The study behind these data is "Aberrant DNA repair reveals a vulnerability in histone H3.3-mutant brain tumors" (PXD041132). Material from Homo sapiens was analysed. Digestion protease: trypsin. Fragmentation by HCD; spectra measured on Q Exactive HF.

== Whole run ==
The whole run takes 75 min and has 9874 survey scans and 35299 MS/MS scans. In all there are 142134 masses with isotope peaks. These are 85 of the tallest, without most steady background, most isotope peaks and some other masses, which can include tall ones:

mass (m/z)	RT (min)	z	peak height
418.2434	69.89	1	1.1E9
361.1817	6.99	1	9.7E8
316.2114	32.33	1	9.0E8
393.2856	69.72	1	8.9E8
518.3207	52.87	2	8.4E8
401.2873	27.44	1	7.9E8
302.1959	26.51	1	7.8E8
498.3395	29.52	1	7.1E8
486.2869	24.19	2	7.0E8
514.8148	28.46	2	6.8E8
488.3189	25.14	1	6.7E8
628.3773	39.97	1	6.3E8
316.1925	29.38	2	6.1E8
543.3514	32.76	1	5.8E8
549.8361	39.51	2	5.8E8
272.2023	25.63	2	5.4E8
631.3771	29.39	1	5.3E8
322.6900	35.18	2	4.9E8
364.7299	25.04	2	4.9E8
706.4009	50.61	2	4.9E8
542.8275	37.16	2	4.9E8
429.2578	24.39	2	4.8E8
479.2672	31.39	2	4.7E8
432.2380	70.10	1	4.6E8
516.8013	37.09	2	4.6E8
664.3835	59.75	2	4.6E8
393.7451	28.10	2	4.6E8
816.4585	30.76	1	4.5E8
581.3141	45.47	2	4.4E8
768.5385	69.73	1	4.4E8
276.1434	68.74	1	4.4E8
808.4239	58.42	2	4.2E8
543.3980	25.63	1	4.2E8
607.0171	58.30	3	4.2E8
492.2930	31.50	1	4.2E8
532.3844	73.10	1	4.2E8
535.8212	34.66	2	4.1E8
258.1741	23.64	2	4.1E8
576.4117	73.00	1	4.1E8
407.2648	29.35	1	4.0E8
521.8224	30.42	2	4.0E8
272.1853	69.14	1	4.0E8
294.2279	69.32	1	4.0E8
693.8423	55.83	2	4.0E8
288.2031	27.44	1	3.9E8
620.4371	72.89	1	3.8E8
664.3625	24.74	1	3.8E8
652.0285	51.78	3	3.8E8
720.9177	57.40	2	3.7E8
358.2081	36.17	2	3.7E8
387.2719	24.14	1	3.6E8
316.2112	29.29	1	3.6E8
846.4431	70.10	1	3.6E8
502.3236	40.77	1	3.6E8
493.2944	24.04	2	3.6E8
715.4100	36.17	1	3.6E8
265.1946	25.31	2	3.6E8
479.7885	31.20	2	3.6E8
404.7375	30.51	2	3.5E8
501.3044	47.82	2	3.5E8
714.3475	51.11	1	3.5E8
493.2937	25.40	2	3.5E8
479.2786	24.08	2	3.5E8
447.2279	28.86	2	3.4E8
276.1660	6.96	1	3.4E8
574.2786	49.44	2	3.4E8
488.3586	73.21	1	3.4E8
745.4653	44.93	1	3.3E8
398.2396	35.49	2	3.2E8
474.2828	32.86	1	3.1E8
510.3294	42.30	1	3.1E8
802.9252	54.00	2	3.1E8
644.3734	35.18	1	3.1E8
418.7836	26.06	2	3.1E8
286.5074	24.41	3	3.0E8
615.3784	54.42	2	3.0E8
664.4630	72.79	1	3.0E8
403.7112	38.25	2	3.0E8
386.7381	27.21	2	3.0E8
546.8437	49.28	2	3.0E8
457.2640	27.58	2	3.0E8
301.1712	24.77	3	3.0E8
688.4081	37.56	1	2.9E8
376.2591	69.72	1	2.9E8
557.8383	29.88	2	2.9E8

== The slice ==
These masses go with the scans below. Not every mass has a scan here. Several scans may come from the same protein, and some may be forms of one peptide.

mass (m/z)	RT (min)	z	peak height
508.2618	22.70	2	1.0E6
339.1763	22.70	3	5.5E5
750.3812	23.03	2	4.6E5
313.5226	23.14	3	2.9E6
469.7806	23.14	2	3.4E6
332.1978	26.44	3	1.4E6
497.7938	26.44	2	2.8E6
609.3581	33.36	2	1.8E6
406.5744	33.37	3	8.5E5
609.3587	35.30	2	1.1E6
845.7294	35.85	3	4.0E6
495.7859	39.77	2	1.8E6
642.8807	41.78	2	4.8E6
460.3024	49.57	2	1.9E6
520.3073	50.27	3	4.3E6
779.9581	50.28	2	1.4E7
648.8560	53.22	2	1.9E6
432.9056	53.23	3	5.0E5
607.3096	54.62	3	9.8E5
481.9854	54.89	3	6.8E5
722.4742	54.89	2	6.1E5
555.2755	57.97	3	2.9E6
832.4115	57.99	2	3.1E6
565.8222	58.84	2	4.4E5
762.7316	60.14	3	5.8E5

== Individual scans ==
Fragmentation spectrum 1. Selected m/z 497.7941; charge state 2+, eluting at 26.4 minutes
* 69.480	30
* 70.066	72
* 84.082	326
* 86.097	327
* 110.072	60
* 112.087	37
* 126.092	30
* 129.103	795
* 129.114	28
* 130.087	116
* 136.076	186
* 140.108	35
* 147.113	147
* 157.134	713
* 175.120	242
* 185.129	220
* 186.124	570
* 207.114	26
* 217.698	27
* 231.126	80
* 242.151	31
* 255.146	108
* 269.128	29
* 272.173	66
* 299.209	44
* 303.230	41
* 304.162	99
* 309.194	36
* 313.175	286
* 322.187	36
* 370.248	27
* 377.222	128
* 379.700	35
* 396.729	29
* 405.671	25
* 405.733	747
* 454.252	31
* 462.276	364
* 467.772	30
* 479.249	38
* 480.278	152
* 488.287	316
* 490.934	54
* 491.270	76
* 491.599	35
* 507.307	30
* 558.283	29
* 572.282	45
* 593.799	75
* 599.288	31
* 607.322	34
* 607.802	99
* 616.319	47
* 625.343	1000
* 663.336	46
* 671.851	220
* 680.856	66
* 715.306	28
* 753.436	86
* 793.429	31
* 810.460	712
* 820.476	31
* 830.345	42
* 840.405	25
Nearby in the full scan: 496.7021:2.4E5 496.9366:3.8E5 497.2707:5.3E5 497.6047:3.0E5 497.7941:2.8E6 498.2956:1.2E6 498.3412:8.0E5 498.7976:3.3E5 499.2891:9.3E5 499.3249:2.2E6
Matched peaks:
mz,ion
175.120,y1 +R
304.162,y2 +E
488.287,y3 +K[+56.0262]
625.343,y4 +H
313.175,y4^2+
753.436,y5 +K
377.222,y5^2+
810.460,y6 +G
405.733,y6^2+
462.276,y7^2+ +L
185.129,b2 +AL
242.151,b3 +G
370.248,b4 +K
507.307,b5 +H
820.476,b7 +K[+56.0262]E
793.429,y6-17
396.729,y6-18^2+
157.134,a2
186.124,int GK
299.209,int LGK
322.187,int HK[+56.0262]
84.082,immonium K-17
86.097,immonium L/I
110.072,immonium H
112.087,immonium R-17
129.114,immonium R
What it could be:
- ALGKHK[+56.0262]ER: fairly confident, 90%

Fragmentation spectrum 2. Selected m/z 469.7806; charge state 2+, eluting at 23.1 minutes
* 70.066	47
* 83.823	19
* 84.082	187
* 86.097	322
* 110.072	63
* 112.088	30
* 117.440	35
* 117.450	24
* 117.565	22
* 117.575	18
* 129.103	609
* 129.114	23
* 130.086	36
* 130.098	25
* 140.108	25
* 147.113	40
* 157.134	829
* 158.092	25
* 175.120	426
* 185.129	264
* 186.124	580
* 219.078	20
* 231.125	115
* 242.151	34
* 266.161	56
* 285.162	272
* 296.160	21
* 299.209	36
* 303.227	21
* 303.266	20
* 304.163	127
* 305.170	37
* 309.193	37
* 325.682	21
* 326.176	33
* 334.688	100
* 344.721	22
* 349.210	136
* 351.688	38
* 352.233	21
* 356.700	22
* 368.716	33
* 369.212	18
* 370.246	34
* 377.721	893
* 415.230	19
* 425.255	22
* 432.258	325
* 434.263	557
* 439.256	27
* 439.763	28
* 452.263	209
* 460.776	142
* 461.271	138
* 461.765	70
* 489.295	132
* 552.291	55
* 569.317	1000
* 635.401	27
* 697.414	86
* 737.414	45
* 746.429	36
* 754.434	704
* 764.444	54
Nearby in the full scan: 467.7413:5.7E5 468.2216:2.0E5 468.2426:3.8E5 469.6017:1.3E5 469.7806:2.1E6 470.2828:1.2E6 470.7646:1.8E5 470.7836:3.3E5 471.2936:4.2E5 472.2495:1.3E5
Relative to scan 1, the neutral mass is about 56.03 Da lighter. Shared peaks include scan 1's b2, b3, b4, y1 and y2. Shifted by that mass, divided by the ion's charge: that scan's b7 to 764.444, y3 to 432.258, y4 to 569.317, y4^2+ to 285.162, y5 to 697.414.
Matched peaks:
mz,ion
175.120,y1 +R
304.163,y2 +E
432.258,y3 +K
569.317,y4 +H
285.162,y4^2+
697.414,y5 +K
349.210,y5^2+
754.434,y6 +G
377.721,y6^2+
434.263,y7^2+ +L
185.129,b2 +AL
242.151,b3 +G
370.246,b4 +K
635.401,b6 +HK
764.444,b7 +E
158.092,y1-17
415.230,y3-17
552.291,y4-17
737.414,y6-17
368.716,y6-18^2+
425.255,y7-18^2+
352.233,b4-18
489.295,b5-18
746.429,b7-18
157.134,a2
460.776,parent-18^2+
461.271,parent-17^2+
186.124,int GK
266.161,int KH
299.209,int LGK
84.082,immonium K-17
86.097,immonium L/I
110.072,immonium H
112.088,immonium R-17
129.114,immonium R
What it could be:
- ALGKHKER: confident, 99%

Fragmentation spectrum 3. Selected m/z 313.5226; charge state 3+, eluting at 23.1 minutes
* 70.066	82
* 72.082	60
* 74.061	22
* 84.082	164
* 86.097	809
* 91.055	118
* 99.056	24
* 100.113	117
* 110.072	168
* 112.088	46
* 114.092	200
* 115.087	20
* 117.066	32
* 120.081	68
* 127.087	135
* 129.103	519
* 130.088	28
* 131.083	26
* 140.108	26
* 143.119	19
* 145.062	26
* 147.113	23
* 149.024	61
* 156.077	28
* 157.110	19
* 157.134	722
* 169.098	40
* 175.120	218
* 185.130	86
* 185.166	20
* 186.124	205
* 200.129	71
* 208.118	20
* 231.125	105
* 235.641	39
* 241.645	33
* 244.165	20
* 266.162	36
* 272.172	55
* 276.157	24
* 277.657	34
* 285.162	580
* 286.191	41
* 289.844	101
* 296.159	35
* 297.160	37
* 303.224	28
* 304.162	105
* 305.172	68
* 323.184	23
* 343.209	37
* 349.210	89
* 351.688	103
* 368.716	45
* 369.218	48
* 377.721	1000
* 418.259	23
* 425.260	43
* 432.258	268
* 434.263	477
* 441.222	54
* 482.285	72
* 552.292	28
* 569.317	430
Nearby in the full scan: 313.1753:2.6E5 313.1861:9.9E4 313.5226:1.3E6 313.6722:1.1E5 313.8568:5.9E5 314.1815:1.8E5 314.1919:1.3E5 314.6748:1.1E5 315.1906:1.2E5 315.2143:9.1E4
Same neutral mass as scan 2, in a different charge state and at about the same time. The peaks in common include scan 2's y1, y2, y3, y4, y4^2+, y5^2+, y6^2+ and y7^2+.
Matched peaks:
mz,ion
175.120,y1 +R
304.162,y2 +E
432.258,y3 +K
569.317,y4 +H
285.162,y4^2+
349.210,y5^2+ +K
377.721,y6^2+ +G
434.263,y7^2+ +L
289.844,y7^3+
185.130,b2 +AL
157.110,y1-18
208.118,y3-17^2+
552.292,y4-17
276.157,y4-18^2+
368.716,y6-18^2+
425.260,y7-18^2+
157.134,a2
186.124,int GK
266.162,int KH
323.184,int GKH
84.082,immonium K-17
86.097,immonium L/I
110.072,immonium H
112.088,immonium R-17
What it could be:
- ALGKHKER: confident, 99%

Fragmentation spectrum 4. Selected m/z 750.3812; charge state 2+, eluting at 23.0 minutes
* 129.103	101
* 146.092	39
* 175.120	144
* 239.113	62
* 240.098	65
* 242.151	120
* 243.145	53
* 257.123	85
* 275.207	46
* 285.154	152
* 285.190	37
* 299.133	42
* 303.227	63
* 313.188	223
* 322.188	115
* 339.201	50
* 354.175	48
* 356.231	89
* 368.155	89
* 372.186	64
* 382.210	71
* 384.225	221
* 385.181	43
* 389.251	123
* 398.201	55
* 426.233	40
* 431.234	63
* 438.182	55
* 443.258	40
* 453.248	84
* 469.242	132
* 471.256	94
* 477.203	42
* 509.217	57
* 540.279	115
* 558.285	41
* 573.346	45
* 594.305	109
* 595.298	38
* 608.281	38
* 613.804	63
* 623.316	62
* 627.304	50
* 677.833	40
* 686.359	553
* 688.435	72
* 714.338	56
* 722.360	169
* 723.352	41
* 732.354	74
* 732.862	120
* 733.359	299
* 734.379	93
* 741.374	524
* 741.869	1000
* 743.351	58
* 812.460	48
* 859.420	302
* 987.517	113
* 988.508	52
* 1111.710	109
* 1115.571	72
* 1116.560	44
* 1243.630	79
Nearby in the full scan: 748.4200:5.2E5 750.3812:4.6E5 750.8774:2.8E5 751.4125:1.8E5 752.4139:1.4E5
Matched peaks:
mz,ion
175.120,y1 +R
431.234,y3 +QQ
594.305,y4 +Y
722.360,y5 +Q
859.420,y6 +H
987.517,y7 +K
1115.571,y8 +Q
558.285,y8^2+
1243.630,y9 +Q
686.359,y10^2+ +Q
257.123,b2 +QQ
385.181,b3 +Q
613.804,y9-17^2+
677.833,y10-17^2+
239.113,b2-18
240.098,b2-17
368.155,b3-17
623.316,b5-18
741.374,parent-18^2+
741.869,parent-17^2+
What it could be:
- QQQQKHQYQQR: fairly confident, 90%

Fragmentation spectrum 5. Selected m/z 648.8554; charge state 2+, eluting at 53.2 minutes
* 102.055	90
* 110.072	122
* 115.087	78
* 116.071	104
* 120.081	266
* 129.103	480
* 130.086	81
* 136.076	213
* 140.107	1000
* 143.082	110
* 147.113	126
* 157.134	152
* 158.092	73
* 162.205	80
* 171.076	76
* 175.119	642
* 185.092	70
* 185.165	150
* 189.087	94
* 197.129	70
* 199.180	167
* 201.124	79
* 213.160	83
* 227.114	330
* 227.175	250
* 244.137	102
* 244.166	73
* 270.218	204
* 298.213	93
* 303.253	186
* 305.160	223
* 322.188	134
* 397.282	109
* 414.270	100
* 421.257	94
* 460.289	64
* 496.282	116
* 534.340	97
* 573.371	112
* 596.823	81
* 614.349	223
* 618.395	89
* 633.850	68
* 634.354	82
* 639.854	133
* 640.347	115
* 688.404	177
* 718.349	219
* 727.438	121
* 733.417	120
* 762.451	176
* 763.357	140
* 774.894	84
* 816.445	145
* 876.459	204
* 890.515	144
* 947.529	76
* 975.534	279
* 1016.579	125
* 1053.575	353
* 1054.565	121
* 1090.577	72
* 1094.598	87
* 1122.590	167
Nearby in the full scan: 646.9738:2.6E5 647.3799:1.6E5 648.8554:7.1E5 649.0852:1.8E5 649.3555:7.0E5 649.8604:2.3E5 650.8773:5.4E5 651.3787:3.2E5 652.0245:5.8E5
Matched peaks:
mz,ion
175.119,y1 +R
322.188,y2 +F
421.257,y3 +V
534.340,y4 +L
762.451,y6 +DI
890.515,y7 +Q
1053.575,y8 +Y
244.137,b2 +SR
876.459,b7
975.534,b8 +V
1122.590,b9 +F
158.092,y1-17
305.160,y2-17
596.823,y9-17^2+
227.114,b2-17
947.529,a8
1094.598,a9
639.854,parent-18^2+
640.347,parent-17^2+
120.081,immonium F
136.076,immonium Y
What it could be:
- SRYQDILVFR: confident, 99%

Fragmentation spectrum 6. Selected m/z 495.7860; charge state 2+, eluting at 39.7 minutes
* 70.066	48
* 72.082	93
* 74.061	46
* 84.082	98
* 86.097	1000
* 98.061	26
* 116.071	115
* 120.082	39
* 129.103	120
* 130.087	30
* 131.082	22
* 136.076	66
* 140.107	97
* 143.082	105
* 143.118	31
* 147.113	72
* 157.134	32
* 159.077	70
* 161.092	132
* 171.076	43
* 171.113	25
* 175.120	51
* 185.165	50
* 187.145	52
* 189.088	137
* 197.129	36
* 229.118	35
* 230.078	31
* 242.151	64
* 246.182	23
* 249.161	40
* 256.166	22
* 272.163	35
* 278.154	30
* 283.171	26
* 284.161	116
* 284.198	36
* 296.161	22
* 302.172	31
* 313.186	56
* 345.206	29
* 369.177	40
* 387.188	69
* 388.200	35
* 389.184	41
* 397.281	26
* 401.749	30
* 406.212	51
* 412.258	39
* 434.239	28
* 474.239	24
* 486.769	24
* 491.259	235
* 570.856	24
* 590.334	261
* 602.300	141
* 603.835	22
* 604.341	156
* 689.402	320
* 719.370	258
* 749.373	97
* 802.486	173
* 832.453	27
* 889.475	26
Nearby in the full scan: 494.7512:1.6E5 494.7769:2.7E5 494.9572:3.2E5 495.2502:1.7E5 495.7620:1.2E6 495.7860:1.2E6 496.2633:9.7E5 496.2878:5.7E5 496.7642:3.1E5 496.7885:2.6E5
Matched peaks:
mz,ion
147.113,y1 +K
278.154,y2 +M
406.212,y3 +Q
590.334,y4 +K[+56.0262]
689.402,y5 +V
345.206,y5^2+
802.486,y6 +I
401.749,y6^2+
189.088,b2 +ST
302.172,b3 +I
129.103,y1-18
130.087,y1-17
388.200,y3-18
389.184,y3-17
171.076,b2-18
284.161,b3-18
161.092,a2
284.198,int VK[+56.0262]
313.186,int K[+56.0262]Q
397.281,int IVK[+56.0262]
412.258,int VK[+56.0262]Q
72.082,immonium V
74.061,immonium T
84.082,immonium K-17
86.097,immonium L/I
What it could be:
- STIVK[+56.0262]QMK: fairly confident, 90%

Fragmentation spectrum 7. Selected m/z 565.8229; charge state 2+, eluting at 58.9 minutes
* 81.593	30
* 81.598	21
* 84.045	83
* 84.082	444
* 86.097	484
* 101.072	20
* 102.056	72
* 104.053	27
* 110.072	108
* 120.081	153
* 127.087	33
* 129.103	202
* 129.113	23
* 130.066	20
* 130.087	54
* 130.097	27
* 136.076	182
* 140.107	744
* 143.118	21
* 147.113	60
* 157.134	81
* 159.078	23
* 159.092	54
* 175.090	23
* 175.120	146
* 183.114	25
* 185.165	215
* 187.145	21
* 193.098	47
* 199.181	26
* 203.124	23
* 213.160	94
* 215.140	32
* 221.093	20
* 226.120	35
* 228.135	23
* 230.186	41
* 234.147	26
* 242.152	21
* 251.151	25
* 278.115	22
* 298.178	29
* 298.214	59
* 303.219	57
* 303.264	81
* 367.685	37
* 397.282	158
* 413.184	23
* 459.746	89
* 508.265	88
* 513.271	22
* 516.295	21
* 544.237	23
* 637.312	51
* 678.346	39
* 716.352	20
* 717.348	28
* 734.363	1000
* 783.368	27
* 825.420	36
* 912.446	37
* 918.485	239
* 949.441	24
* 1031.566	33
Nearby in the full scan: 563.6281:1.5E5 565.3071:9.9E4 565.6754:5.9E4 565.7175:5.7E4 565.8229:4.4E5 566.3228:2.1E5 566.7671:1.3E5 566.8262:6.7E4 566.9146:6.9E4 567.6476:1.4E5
Matched peaks:
mz,ion
175.120,y1 +R
508.265,y3 +WF
637.312,y4 +E
734.363,y5 +P
367.685,y5^2+
918.485,y6 +K[+56.0262]
459.746,y6^2+
1031.566,y7 +L
213.160,b2 +VL
397.282,b3 +K[+56.0262]
716.352,y5-18
185.165,a2
298.214,int LK[+56.0262]
413.184,int PEW
84.045,immonium E-18
86.097,immonium L/I
102.056,immonium E
120.081,immonium F
129.113,immonium R
159.092,immonium W
What it could be:
- VLK[+56.0262]PEWFR: fairly confident, 90%

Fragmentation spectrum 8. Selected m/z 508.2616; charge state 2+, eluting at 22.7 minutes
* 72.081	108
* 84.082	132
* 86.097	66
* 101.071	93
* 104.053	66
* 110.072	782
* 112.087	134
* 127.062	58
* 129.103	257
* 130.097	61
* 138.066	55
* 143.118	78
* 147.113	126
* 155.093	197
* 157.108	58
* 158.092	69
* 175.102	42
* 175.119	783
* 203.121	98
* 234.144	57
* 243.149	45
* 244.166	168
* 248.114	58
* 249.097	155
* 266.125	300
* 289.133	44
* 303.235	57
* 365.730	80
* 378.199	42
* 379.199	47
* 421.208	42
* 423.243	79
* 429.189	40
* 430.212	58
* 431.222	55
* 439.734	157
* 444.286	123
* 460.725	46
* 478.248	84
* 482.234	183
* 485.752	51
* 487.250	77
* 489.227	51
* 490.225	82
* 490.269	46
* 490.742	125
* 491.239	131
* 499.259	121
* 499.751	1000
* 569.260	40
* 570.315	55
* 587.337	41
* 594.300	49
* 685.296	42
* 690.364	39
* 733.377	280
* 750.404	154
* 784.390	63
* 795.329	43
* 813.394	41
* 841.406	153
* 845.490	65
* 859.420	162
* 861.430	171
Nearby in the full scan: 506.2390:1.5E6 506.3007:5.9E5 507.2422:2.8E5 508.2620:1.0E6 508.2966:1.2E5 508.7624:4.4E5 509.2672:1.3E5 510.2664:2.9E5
Matched peaks:
mz,ion
175.119,y1 +R
587.337,y4 +QQR
750.404,y5 +Y
439.734,y6^2+ +Q
266.125,b2 +HQ
429.189,b3 +Y
841.406,b6 +QQR
421.208,b6^2+
157.108,y1-18
158.092,y1-17
570.315,y4-17
733.377,y5-17
861.430,y6-17
431.222,y6-17^2+
248.114,b2-18
249.097,b2-17
499.259,parent-18^2+
499.751,parent-17^2+
101.071,immonium Q
110.072,immonium H
112.087,immonium R-17
What it could be:
- HQYQQRR: confident, 99%

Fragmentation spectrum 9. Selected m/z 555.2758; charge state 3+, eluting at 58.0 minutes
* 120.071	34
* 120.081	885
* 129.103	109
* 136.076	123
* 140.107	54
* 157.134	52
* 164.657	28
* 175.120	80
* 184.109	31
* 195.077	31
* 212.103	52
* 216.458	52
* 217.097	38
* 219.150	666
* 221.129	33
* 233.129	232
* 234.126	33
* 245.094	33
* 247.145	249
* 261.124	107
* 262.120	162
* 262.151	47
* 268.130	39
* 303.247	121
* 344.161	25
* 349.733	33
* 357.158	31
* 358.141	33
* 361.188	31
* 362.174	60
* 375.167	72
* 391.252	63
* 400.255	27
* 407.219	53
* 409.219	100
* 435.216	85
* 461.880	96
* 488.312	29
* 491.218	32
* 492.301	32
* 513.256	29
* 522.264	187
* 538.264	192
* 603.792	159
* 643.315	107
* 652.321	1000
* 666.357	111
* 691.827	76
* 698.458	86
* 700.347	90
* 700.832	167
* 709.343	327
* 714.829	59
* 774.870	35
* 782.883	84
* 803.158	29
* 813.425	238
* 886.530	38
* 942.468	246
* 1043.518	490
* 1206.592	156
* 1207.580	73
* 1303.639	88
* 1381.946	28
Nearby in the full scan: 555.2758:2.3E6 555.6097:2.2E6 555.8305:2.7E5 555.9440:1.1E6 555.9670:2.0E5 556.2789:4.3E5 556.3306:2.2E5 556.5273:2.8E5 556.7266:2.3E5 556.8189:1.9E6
Matched peaks:
mz,ion
175.120,y1 +R
262.151,y2 +S
409.219,y3 +F
538.264,y4 +E
666.357,y5 +K
813.425,y6 +F
407.219,y6^2+
942.468,y7 +E
1043.518,y8 +T
522.264,y8^2+
1206.592,y9 +Y
603.792,y9^2+
1303.639,y10 +P
652.321,y10^2+
435.216,y10^3+
709.343,y11^2+ +N
782.883,y12^2+ +F
247.145,b2 +VF
361.188,b3 +N
261.124,y4-17^2+
513.256,y8-18^2+
643.315,y10-18^2+
700.347,y11-18^2+
700.832,y11-17^2+
344.161,b3-17
219.150,a2
184.109,int NP-28
212.103,int NP
234.126,int FN-28
262.120,int FN
362.174,int PYT
375.167,int NPY
491.218,int PYTE
120.081,immonium F
136.076,immonium Y
What it could be:
- VFNPYTEFKEFSR: confident, 99%

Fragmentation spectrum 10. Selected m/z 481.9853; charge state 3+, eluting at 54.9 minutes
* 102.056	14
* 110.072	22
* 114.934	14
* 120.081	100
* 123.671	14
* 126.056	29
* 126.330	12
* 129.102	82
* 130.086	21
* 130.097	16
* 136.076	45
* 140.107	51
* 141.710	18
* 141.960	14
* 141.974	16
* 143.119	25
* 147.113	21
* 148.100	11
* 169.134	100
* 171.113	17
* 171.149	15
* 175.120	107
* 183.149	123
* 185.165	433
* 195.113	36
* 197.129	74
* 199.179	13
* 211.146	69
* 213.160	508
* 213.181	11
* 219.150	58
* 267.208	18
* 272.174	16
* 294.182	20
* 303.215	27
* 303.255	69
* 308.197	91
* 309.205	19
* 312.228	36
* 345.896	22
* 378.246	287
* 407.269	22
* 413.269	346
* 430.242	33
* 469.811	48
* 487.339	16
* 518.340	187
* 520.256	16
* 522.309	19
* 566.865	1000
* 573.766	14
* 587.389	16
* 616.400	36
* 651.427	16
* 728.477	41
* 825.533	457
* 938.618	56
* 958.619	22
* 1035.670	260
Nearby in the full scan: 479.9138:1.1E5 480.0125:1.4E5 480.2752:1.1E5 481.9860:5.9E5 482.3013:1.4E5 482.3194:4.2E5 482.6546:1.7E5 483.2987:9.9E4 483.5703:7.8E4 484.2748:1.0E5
Matched peaks:
mz,ion
175.120,y1 +R
303.215,y2 +K
487.339,y4 +AL
728.477,y6 +GK[+56.0262]
825.533,y7 +P
413.269,y7^2+
938.618,y8 +L
469.811,y8^2+
1035.670,y9 +P
518.340,y9^2+
566.865,y10^2+ +P
378.246,y10^3+
616.400,y11^2+ +V
213.160,b2 +IV
312.228,b3 +V
185.165,a2
169.134,int VP-28
183.149,int PL-28
195.113,int PP
197.129,int VP
211.146,int PL
294.182,int VPP
308.197,int PPL
407.269,int VPPL
What it could be:
- IVVPPLPGK[+56.0262]ALKR: fairly confident, 85%

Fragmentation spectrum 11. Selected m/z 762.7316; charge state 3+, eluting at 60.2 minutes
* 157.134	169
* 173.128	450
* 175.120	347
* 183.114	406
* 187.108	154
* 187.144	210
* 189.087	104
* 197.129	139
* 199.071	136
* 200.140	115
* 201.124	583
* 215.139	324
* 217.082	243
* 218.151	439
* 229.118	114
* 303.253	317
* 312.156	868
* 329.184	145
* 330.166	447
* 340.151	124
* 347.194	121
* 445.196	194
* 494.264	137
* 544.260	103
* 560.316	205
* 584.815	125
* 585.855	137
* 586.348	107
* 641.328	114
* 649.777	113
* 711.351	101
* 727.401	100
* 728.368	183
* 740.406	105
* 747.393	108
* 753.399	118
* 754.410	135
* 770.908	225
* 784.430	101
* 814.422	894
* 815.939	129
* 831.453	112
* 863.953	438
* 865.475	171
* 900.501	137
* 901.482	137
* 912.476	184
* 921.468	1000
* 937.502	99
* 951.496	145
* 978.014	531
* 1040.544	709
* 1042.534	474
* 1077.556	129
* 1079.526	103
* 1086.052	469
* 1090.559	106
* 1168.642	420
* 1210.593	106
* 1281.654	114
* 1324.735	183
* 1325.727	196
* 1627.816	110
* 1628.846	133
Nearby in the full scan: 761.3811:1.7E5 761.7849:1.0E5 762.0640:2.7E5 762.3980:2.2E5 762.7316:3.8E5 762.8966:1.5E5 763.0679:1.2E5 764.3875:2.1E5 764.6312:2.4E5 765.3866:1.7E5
Matched peaks:
mz,ion
218.151,y2 +AK
347.194,y3 +E
494.264,y4 +F
641.328,y5 +F
728.368,y6 +S
912.476,y7 +K[+56.0262]
1040.544,y9 +GA
1168.642,y10 +K
584.815,y10^2+
1324.735,y12 +GV
727.401,y13^2+ +E
770.908,y14^2+ +S
1627.816,y15 +S
814.422,y15^2+
863.953,y16^2+ +V
921.468,y17^2+ +D
978.014,y18^2+ +I
1042.534,y19^2+ +E
1086.052,y20^2+ +S
201.124,b2 +LS
330.166,b3 +E
200.140,y2-18
329.184,y3-18
183.114,b2-18
312.156,b3-18
173.128,a2
187.108,int VS
189.087,int SE-28
199.071,int SE-18
217.082,int SE
229.118,int ID
445.196,int SEID
1325.727,y12 13C
What it could be:
- LSEIDVSSEGVKGAK[+56.0262]SFFEAK picked at isotope +2: fairly confident, 90%

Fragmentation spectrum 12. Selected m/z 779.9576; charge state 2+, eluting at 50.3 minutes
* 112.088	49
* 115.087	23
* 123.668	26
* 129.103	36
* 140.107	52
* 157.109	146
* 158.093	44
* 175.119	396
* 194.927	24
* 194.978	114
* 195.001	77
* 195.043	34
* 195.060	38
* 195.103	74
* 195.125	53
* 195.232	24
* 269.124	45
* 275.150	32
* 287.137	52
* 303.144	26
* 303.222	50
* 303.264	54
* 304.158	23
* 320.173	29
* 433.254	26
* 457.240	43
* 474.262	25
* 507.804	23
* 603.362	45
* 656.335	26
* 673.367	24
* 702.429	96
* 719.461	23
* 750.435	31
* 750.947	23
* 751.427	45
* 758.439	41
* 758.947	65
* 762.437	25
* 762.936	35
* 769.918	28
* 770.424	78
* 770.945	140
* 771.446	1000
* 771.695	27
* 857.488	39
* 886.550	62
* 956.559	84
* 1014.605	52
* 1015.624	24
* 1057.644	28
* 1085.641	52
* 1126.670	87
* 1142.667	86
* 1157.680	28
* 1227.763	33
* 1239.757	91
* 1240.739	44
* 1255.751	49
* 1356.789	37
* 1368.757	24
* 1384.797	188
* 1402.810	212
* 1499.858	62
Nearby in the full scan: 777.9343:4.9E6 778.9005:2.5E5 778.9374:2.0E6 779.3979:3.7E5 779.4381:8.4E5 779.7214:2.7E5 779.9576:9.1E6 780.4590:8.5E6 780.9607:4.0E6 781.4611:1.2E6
Matched peaks:
mz,ion
175.119,y1 +R
304.158,y2 +E
474.262,y4 +GL
673.367,y6 +QA
857.488,y7 +K[+56.0262]
956.559,y8 +V
1126.670,y10 +GI
1239.757,y11 +I
1402.810,y12 +Y
320.173,b2 +RY
433.254,b3 +I
603.362,b5 +GI
702.429,b6 +V
886.550,b7 +K[+56.0262]
1014.605,b8 +Q
507.804,b8^2+
1085.641,b9 +A
1142.667,b10 +G
1255.751,b11 +L
1384.797,b12 +E
157.109,y1-18
158.093,y1-17
287.137,y2-17
457.240,y4-17
656.335,y6-17
303.144,b2-17
1057.644,a9
1227.763,a11
770.945,parent-18^2+
771.446,parent-17^2+
112.088,immonium R-17
What it could be:
- RYIGIVK[+56.0262]QAGLER: fairly confident, 90%

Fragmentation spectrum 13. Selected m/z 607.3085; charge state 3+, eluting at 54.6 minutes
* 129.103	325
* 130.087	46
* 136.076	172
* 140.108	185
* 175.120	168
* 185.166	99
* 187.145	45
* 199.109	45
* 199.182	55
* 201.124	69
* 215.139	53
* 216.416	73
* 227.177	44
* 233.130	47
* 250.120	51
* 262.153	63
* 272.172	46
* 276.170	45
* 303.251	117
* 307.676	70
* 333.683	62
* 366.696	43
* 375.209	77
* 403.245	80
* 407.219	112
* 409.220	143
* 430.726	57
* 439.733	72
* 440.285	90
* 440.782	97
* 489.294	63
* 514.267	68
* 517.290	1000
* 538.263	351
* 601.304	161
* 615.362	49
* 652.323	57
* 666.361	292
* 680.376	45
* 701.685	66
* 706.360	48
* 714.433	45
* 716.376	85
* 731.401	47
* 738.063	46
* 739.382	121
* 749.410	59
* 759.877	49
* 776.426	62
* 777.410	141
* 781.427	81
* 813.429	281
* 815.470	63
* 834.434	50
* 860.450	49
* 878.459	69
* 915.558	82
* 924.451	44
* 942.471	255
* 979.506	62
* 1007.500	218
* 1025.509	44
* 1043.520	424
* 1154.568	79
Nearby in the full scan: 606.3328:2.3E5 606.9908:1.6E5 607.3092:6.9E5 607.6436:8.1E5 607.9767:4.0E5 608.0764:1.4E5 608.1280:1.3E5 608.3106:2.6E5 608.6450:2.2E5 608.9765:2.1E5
Relative to scan 9, the neutral mass is about 156.10 Da heavier. The peaks in common include that scan's y3, y4, y5, y6, y6^2+, y7, y8 and y10^2+. Shifted by that mass: that scan's b2 to 403.245 (b3 here), b3 to 517.290 (b4 here).
Matched peaks:
mz,ion
175.120,y1 +R
262.153,y2 +S
409.220,y3 +F
538.263,y4 +E
666.361,y5 +K
333.683,y5^2+
813.429,y6 +F
407.219,y6^2+
942.471,y7 +E
1043.520,y8 +T
652.323,y10^2+ +PY
403.245,b3 +RVF
517.290,b4 +N
307.676,b5^2+ +P
777.410,b6 +Y
878.459,b7 +T
439.733,b7^2+
1007.500,b8 +E
1154.568,b9 +F
706.360,b11^2+ +KE
1025.509,y8-18
860.450,b7-18
430.726,b7-18^2+
489.294,a4
749.410,a6
979.506,a8
601.304,parent-18^3+
276.170,int FK
136.076,immonium Y
What it could be:
- RVFNPYTEFKEFSR: confident, 99%

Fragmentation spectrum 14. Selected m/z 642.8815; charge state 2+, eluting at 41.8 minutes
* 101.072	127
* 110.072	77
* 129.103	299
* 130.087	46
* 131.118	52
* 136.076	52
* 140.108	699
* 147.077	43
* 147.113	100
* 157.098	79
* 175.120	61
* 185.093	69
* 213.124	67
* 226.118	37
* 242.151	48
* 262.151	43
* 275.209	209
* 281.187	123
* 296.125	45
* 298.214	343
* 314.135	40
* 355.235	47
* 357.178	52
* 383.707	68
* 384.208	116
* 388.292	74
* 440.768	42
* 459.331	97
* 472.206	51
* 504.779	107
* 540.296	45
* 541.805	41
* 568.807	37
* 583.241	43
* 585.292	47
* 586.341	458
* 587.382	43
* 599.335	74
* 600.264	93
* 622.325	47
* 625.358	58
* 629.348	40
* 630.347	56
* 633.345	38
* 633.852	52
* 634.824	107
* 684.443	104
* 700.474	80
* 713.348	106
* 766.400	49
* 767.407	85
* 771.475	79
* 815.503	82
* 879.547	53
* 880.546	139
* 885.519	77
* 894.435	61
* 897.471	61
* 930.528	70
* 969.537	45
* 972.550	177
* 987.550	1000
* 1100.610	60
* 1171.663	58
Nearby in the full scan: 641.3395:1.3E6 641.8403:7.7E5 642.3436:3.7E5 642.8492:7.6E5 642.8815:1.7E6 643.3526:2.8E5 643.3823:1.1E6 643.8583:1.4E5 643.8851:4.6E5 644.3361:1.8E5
Matched peaks:
mz,ion
147.113,y1 +K
275.209,y2 +K
388.292,y3 +L
459.331,y4 +A
587.382,y5 +Q
897.471,b8
129.103,y1-18
130.087,y1-17
101.072,immonium Q
What it could be:
- ALQQEKQALKK: leaning, 70%

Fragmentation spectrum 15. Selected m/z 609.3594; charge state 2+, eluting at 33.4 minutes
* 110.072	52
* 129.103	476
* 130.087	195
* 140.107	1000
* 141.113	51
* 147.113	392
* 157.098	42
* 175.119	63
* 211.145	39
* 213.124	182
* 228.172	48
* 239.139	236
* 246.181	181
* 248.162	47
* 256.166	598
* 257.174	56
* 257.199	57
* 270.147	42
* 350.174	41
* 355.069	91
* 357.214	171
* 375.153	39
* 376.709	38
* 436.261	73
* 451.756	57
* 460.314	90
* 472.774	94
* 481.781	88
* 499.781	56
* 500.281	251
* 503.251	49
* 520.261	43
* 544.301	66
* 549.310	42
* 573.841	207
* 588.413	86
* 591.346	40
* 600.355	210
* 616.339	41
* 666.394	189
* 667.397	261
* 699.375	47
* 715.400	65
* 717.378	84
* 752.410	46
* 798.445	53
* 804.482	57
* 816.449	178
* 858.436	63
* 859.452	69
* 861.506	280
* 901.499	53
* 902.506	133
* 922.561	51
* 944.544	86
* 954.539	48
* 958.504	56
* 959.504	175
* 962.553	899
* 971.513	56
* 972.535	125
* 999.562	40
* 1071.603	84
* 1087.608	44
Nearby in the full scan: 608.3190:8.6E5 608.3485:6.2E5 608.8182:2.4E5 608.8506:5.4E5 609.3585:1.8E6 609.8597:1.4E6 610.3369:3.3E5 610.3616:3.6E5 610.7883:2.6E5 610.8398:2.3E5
Matched peaks:
mz,ion
147.113,y1 +K
246.181,y2 +V
460.314,y4 +TL
588.413,y5 +K
804.482,y7 +TD
861.506,y8 +G
962.553,y9 +T
481.781,y9^2+
573.841,y10^2+ +K[+56.0262]
256.166,b2 +AK[+56.0262]
357.214,b3 +T
859.452,b8
972.535,b9 +L
1071.603,b10 +V
129.103,y1-18
130.087,y1-17
944.544,y9-18
472.774,y9-18^2+
239.139,b2-17
228.172,a2
600.355,parent-18^2+
375.153,int TGTD
What it could be:
- AK[+56.0262]TGTDKTLVK: fairly confident, 90%

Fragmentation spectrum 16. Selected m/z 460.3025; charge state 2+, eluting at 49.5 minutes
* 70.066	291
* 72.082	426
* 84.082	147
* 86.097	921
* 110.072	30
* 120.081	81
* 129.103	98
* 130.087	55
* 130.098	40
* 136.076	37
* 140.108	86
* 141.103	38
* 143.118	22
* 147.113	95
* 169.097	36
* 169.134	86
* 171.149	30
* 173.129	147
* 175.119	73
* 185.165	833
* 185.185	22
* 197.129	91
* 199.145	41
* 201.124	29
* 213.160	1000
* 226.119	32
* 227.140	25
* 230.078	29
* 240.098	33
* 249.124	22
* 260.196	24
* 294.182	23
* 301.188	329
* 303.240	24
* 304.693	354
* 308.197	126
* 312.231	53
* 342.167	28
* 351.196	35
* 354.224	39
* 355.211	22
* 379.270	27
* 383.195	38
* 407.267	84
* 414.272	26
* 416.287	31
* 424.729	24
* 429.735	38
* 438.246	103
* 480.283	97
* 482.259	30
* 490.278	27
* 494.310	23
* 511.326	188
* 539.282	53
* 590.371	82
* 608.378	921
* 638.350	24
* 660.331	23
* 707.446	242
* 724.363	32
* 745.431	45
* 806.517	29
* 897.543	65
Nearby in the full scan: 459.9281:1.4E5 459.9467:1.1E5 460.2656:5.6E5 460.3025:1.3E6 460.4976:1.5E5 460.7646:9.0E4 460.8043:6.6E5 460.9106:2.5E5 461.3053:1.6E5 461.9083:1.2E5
Against scan 10, the neutral mass is about 524.34 Da lighter. Recurring here: that scan's b2 and b3. Shifted by that mass, divided by the ion's charge: scan 10's y7 to 301.188 (y3 here), y8 to 414.272 (y4 here), y9 to 511.326 (y5 here), y10^2+ to 304.693 (y6^2+ here), y11^2+ to 354.224 (y7^2+ here).
Matched peaks:
mz,ion
147.113,y1 +K
301.188,y3 +PG
414.272,y4 +L
511.326,y5 +P
608.378,y6 +P
304.693,y6^2+
707.446,y7 +V
354.224,y7^2+
806.517,y8 +V
213.160,b2 +IV
312.231,b3 +V
129.103,y1-18
130.087,y1-17
185.165,a2
169.134,int VP-28
171.149,int VV-28
197.129,int VP
199.145,int VV
294.182,int VPP
308.197,int PPL
407.267,int VPPL
70.066,immonium P
72.082,immonium V
84.082,immonium K-17
86.097,immonium L/I
What it could be:
- IVVPPLPGK: confident, 99%

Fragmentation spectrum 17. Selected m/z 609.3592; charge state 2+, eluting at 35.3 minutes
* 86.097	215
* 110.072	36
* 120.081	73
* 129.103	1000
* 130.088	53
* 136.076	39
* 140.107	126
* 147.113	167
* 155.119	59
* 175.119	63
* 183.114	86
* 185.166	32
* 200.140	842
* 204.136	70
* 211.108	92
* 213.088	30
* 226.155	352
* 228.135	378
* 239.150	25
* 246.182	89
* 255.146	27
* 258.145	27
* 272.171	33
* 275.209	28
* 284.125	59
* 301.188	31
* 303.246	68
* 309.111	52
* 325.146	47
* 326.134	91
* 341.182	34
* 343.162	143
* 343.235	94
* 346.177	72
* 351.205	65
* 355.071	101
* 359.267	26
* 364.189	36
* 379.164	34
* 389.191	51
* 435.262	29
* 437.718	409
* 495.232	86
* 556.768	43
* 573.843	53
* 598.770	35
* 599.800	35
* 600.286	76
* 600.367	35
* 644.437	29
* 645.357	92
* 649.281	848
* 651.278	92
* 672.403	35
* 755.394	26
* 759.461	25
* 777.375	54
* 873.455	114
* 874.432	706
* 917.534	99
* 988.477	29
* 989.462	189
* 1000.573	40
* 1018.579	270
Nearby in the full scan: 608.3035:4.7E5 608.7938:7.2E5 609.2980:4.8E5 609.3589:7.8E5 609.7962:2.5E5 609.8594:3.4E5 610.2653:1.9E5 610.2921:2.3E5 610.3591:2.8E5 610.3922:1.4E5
The same precursor as scan 15, but 2 min later. A modification may sit on another residue here, which would move the fragments between the two sites. Recurring here: scan 15's y1, y2 and y10^2+.
Matched peaks:
mz,ion
147.113,y1 +K
246.182,y2 +V
359.267,y3 +L
644.437,y5 +K[+56.0262]T
759.461,y6 +D
917.534,y8 +GT
1018.579,y9 +T
573.843,y10^2+ +K
200.140,b2 +AK
301.188,b3 +T
129.103,y1-18
130.088,y1-17
1000.573,y9-18
183.114,b2-17
341.182,b4-17
86.097,immonium L/I
What it could be:
- AKTGTDK[+56.0262]TLVK: fairly confident, 90%

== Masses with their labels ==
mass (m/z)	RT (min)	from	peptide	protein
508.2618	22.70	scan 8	HQYQQRR	EIF3H
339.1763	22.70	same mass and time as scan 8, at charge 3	HQYQQRR	EIF3H
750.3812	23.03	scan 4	QQQQKHQYQQR	EIF3H
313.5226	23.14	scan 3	ALGKHKER	HNRNPF (or a close relative)
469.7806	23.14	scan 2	ALGKHKER	HNRNPF (or a close relative)
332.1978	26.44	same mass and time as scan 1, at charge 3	ALGKHK[+56.0262]ER	HNRNPF (or a close relative)
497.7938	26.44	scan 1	ALGKHK[+56.0262]ER	HNRNPF (or a close relative)
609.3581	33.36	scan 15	AK[+56.0262]TGTDKTLVK	COTL1
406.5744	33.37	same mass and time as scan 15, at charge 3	AK[+56.0262]TGTDKTLVK	COTL1
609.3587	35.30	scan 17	AKTGTDK[+56.0262]TLVK	COTL1
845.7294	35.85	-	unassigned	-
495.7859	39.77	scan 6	STIVK[+56.0262]QMK	GNAI2 (or a close relative)
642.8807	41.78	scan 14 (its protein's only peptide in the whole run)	ALQQEKQALKK (uncertain)	NEMF, if the peptide is right (rests on one peptide)
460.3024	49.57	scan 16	IVVPPLPGK	SNX12
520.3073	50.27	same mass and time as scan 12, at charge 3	RYIGIVK[+56.0262]QAGLER	HNRNPF
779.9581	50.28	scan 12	RYIGIVK[+56.0262]QAGLER	HNRNPF
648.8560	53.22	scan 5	SRYQDILVFR	SRM
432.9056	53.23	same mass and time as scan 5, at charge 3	SRYQDILVFR	SRM
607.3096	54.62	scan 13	RVFNPYTEFKEFSR	EFHD2
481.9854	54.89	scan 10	IVVPPLPGK[+56.0262]ALKR	SNX12
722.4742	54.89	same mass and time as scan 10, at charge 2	IVVPPLPGK[+56.0262]ALKR	SNX12
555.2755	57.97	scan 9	VFNPYTEFKEFSR	EFHD2
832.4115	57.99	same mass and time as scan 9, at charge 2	VFNPYTEFKEFSR	EFHD2
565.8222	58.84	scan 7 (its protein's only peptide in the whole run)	VLK[+56.0262]PEWFR	MEPCE (rests on one peptide)
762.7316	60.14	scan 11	LSEIDVSSEGVKGAK[+56.0262]SFFEAK picked at isotope +2	EFHD2

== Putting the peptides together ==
- Scans 1, 2, 3 and 12: 2 peptides of Heterogeneous nuclear ribonucleoprotein F (HNRNPF, P52597). These scans cover residues 168-175 and 218-230 of its 415 residues. 1 of the peptides could also come from a close relative.
- Scans 4 and 8: 2 peptides of Eukaryotic translation initiation factor 3 subunit H (EIF3H, O15372). These scans cover residues 270-281 of its 352 residues.
- Scans 9, 11 and 13: 3 peptides of EF-hand domain-containing protein D2 (EFHD2, Q96C19). These scans cover residues 78-91 and 177-197 of its 240 residues.
- Scans 10 and 16: 2 peptides of Sorting nexin-12 (SNX12, Q9UMY4). These scans cover residues 88-100 of its 162 residues.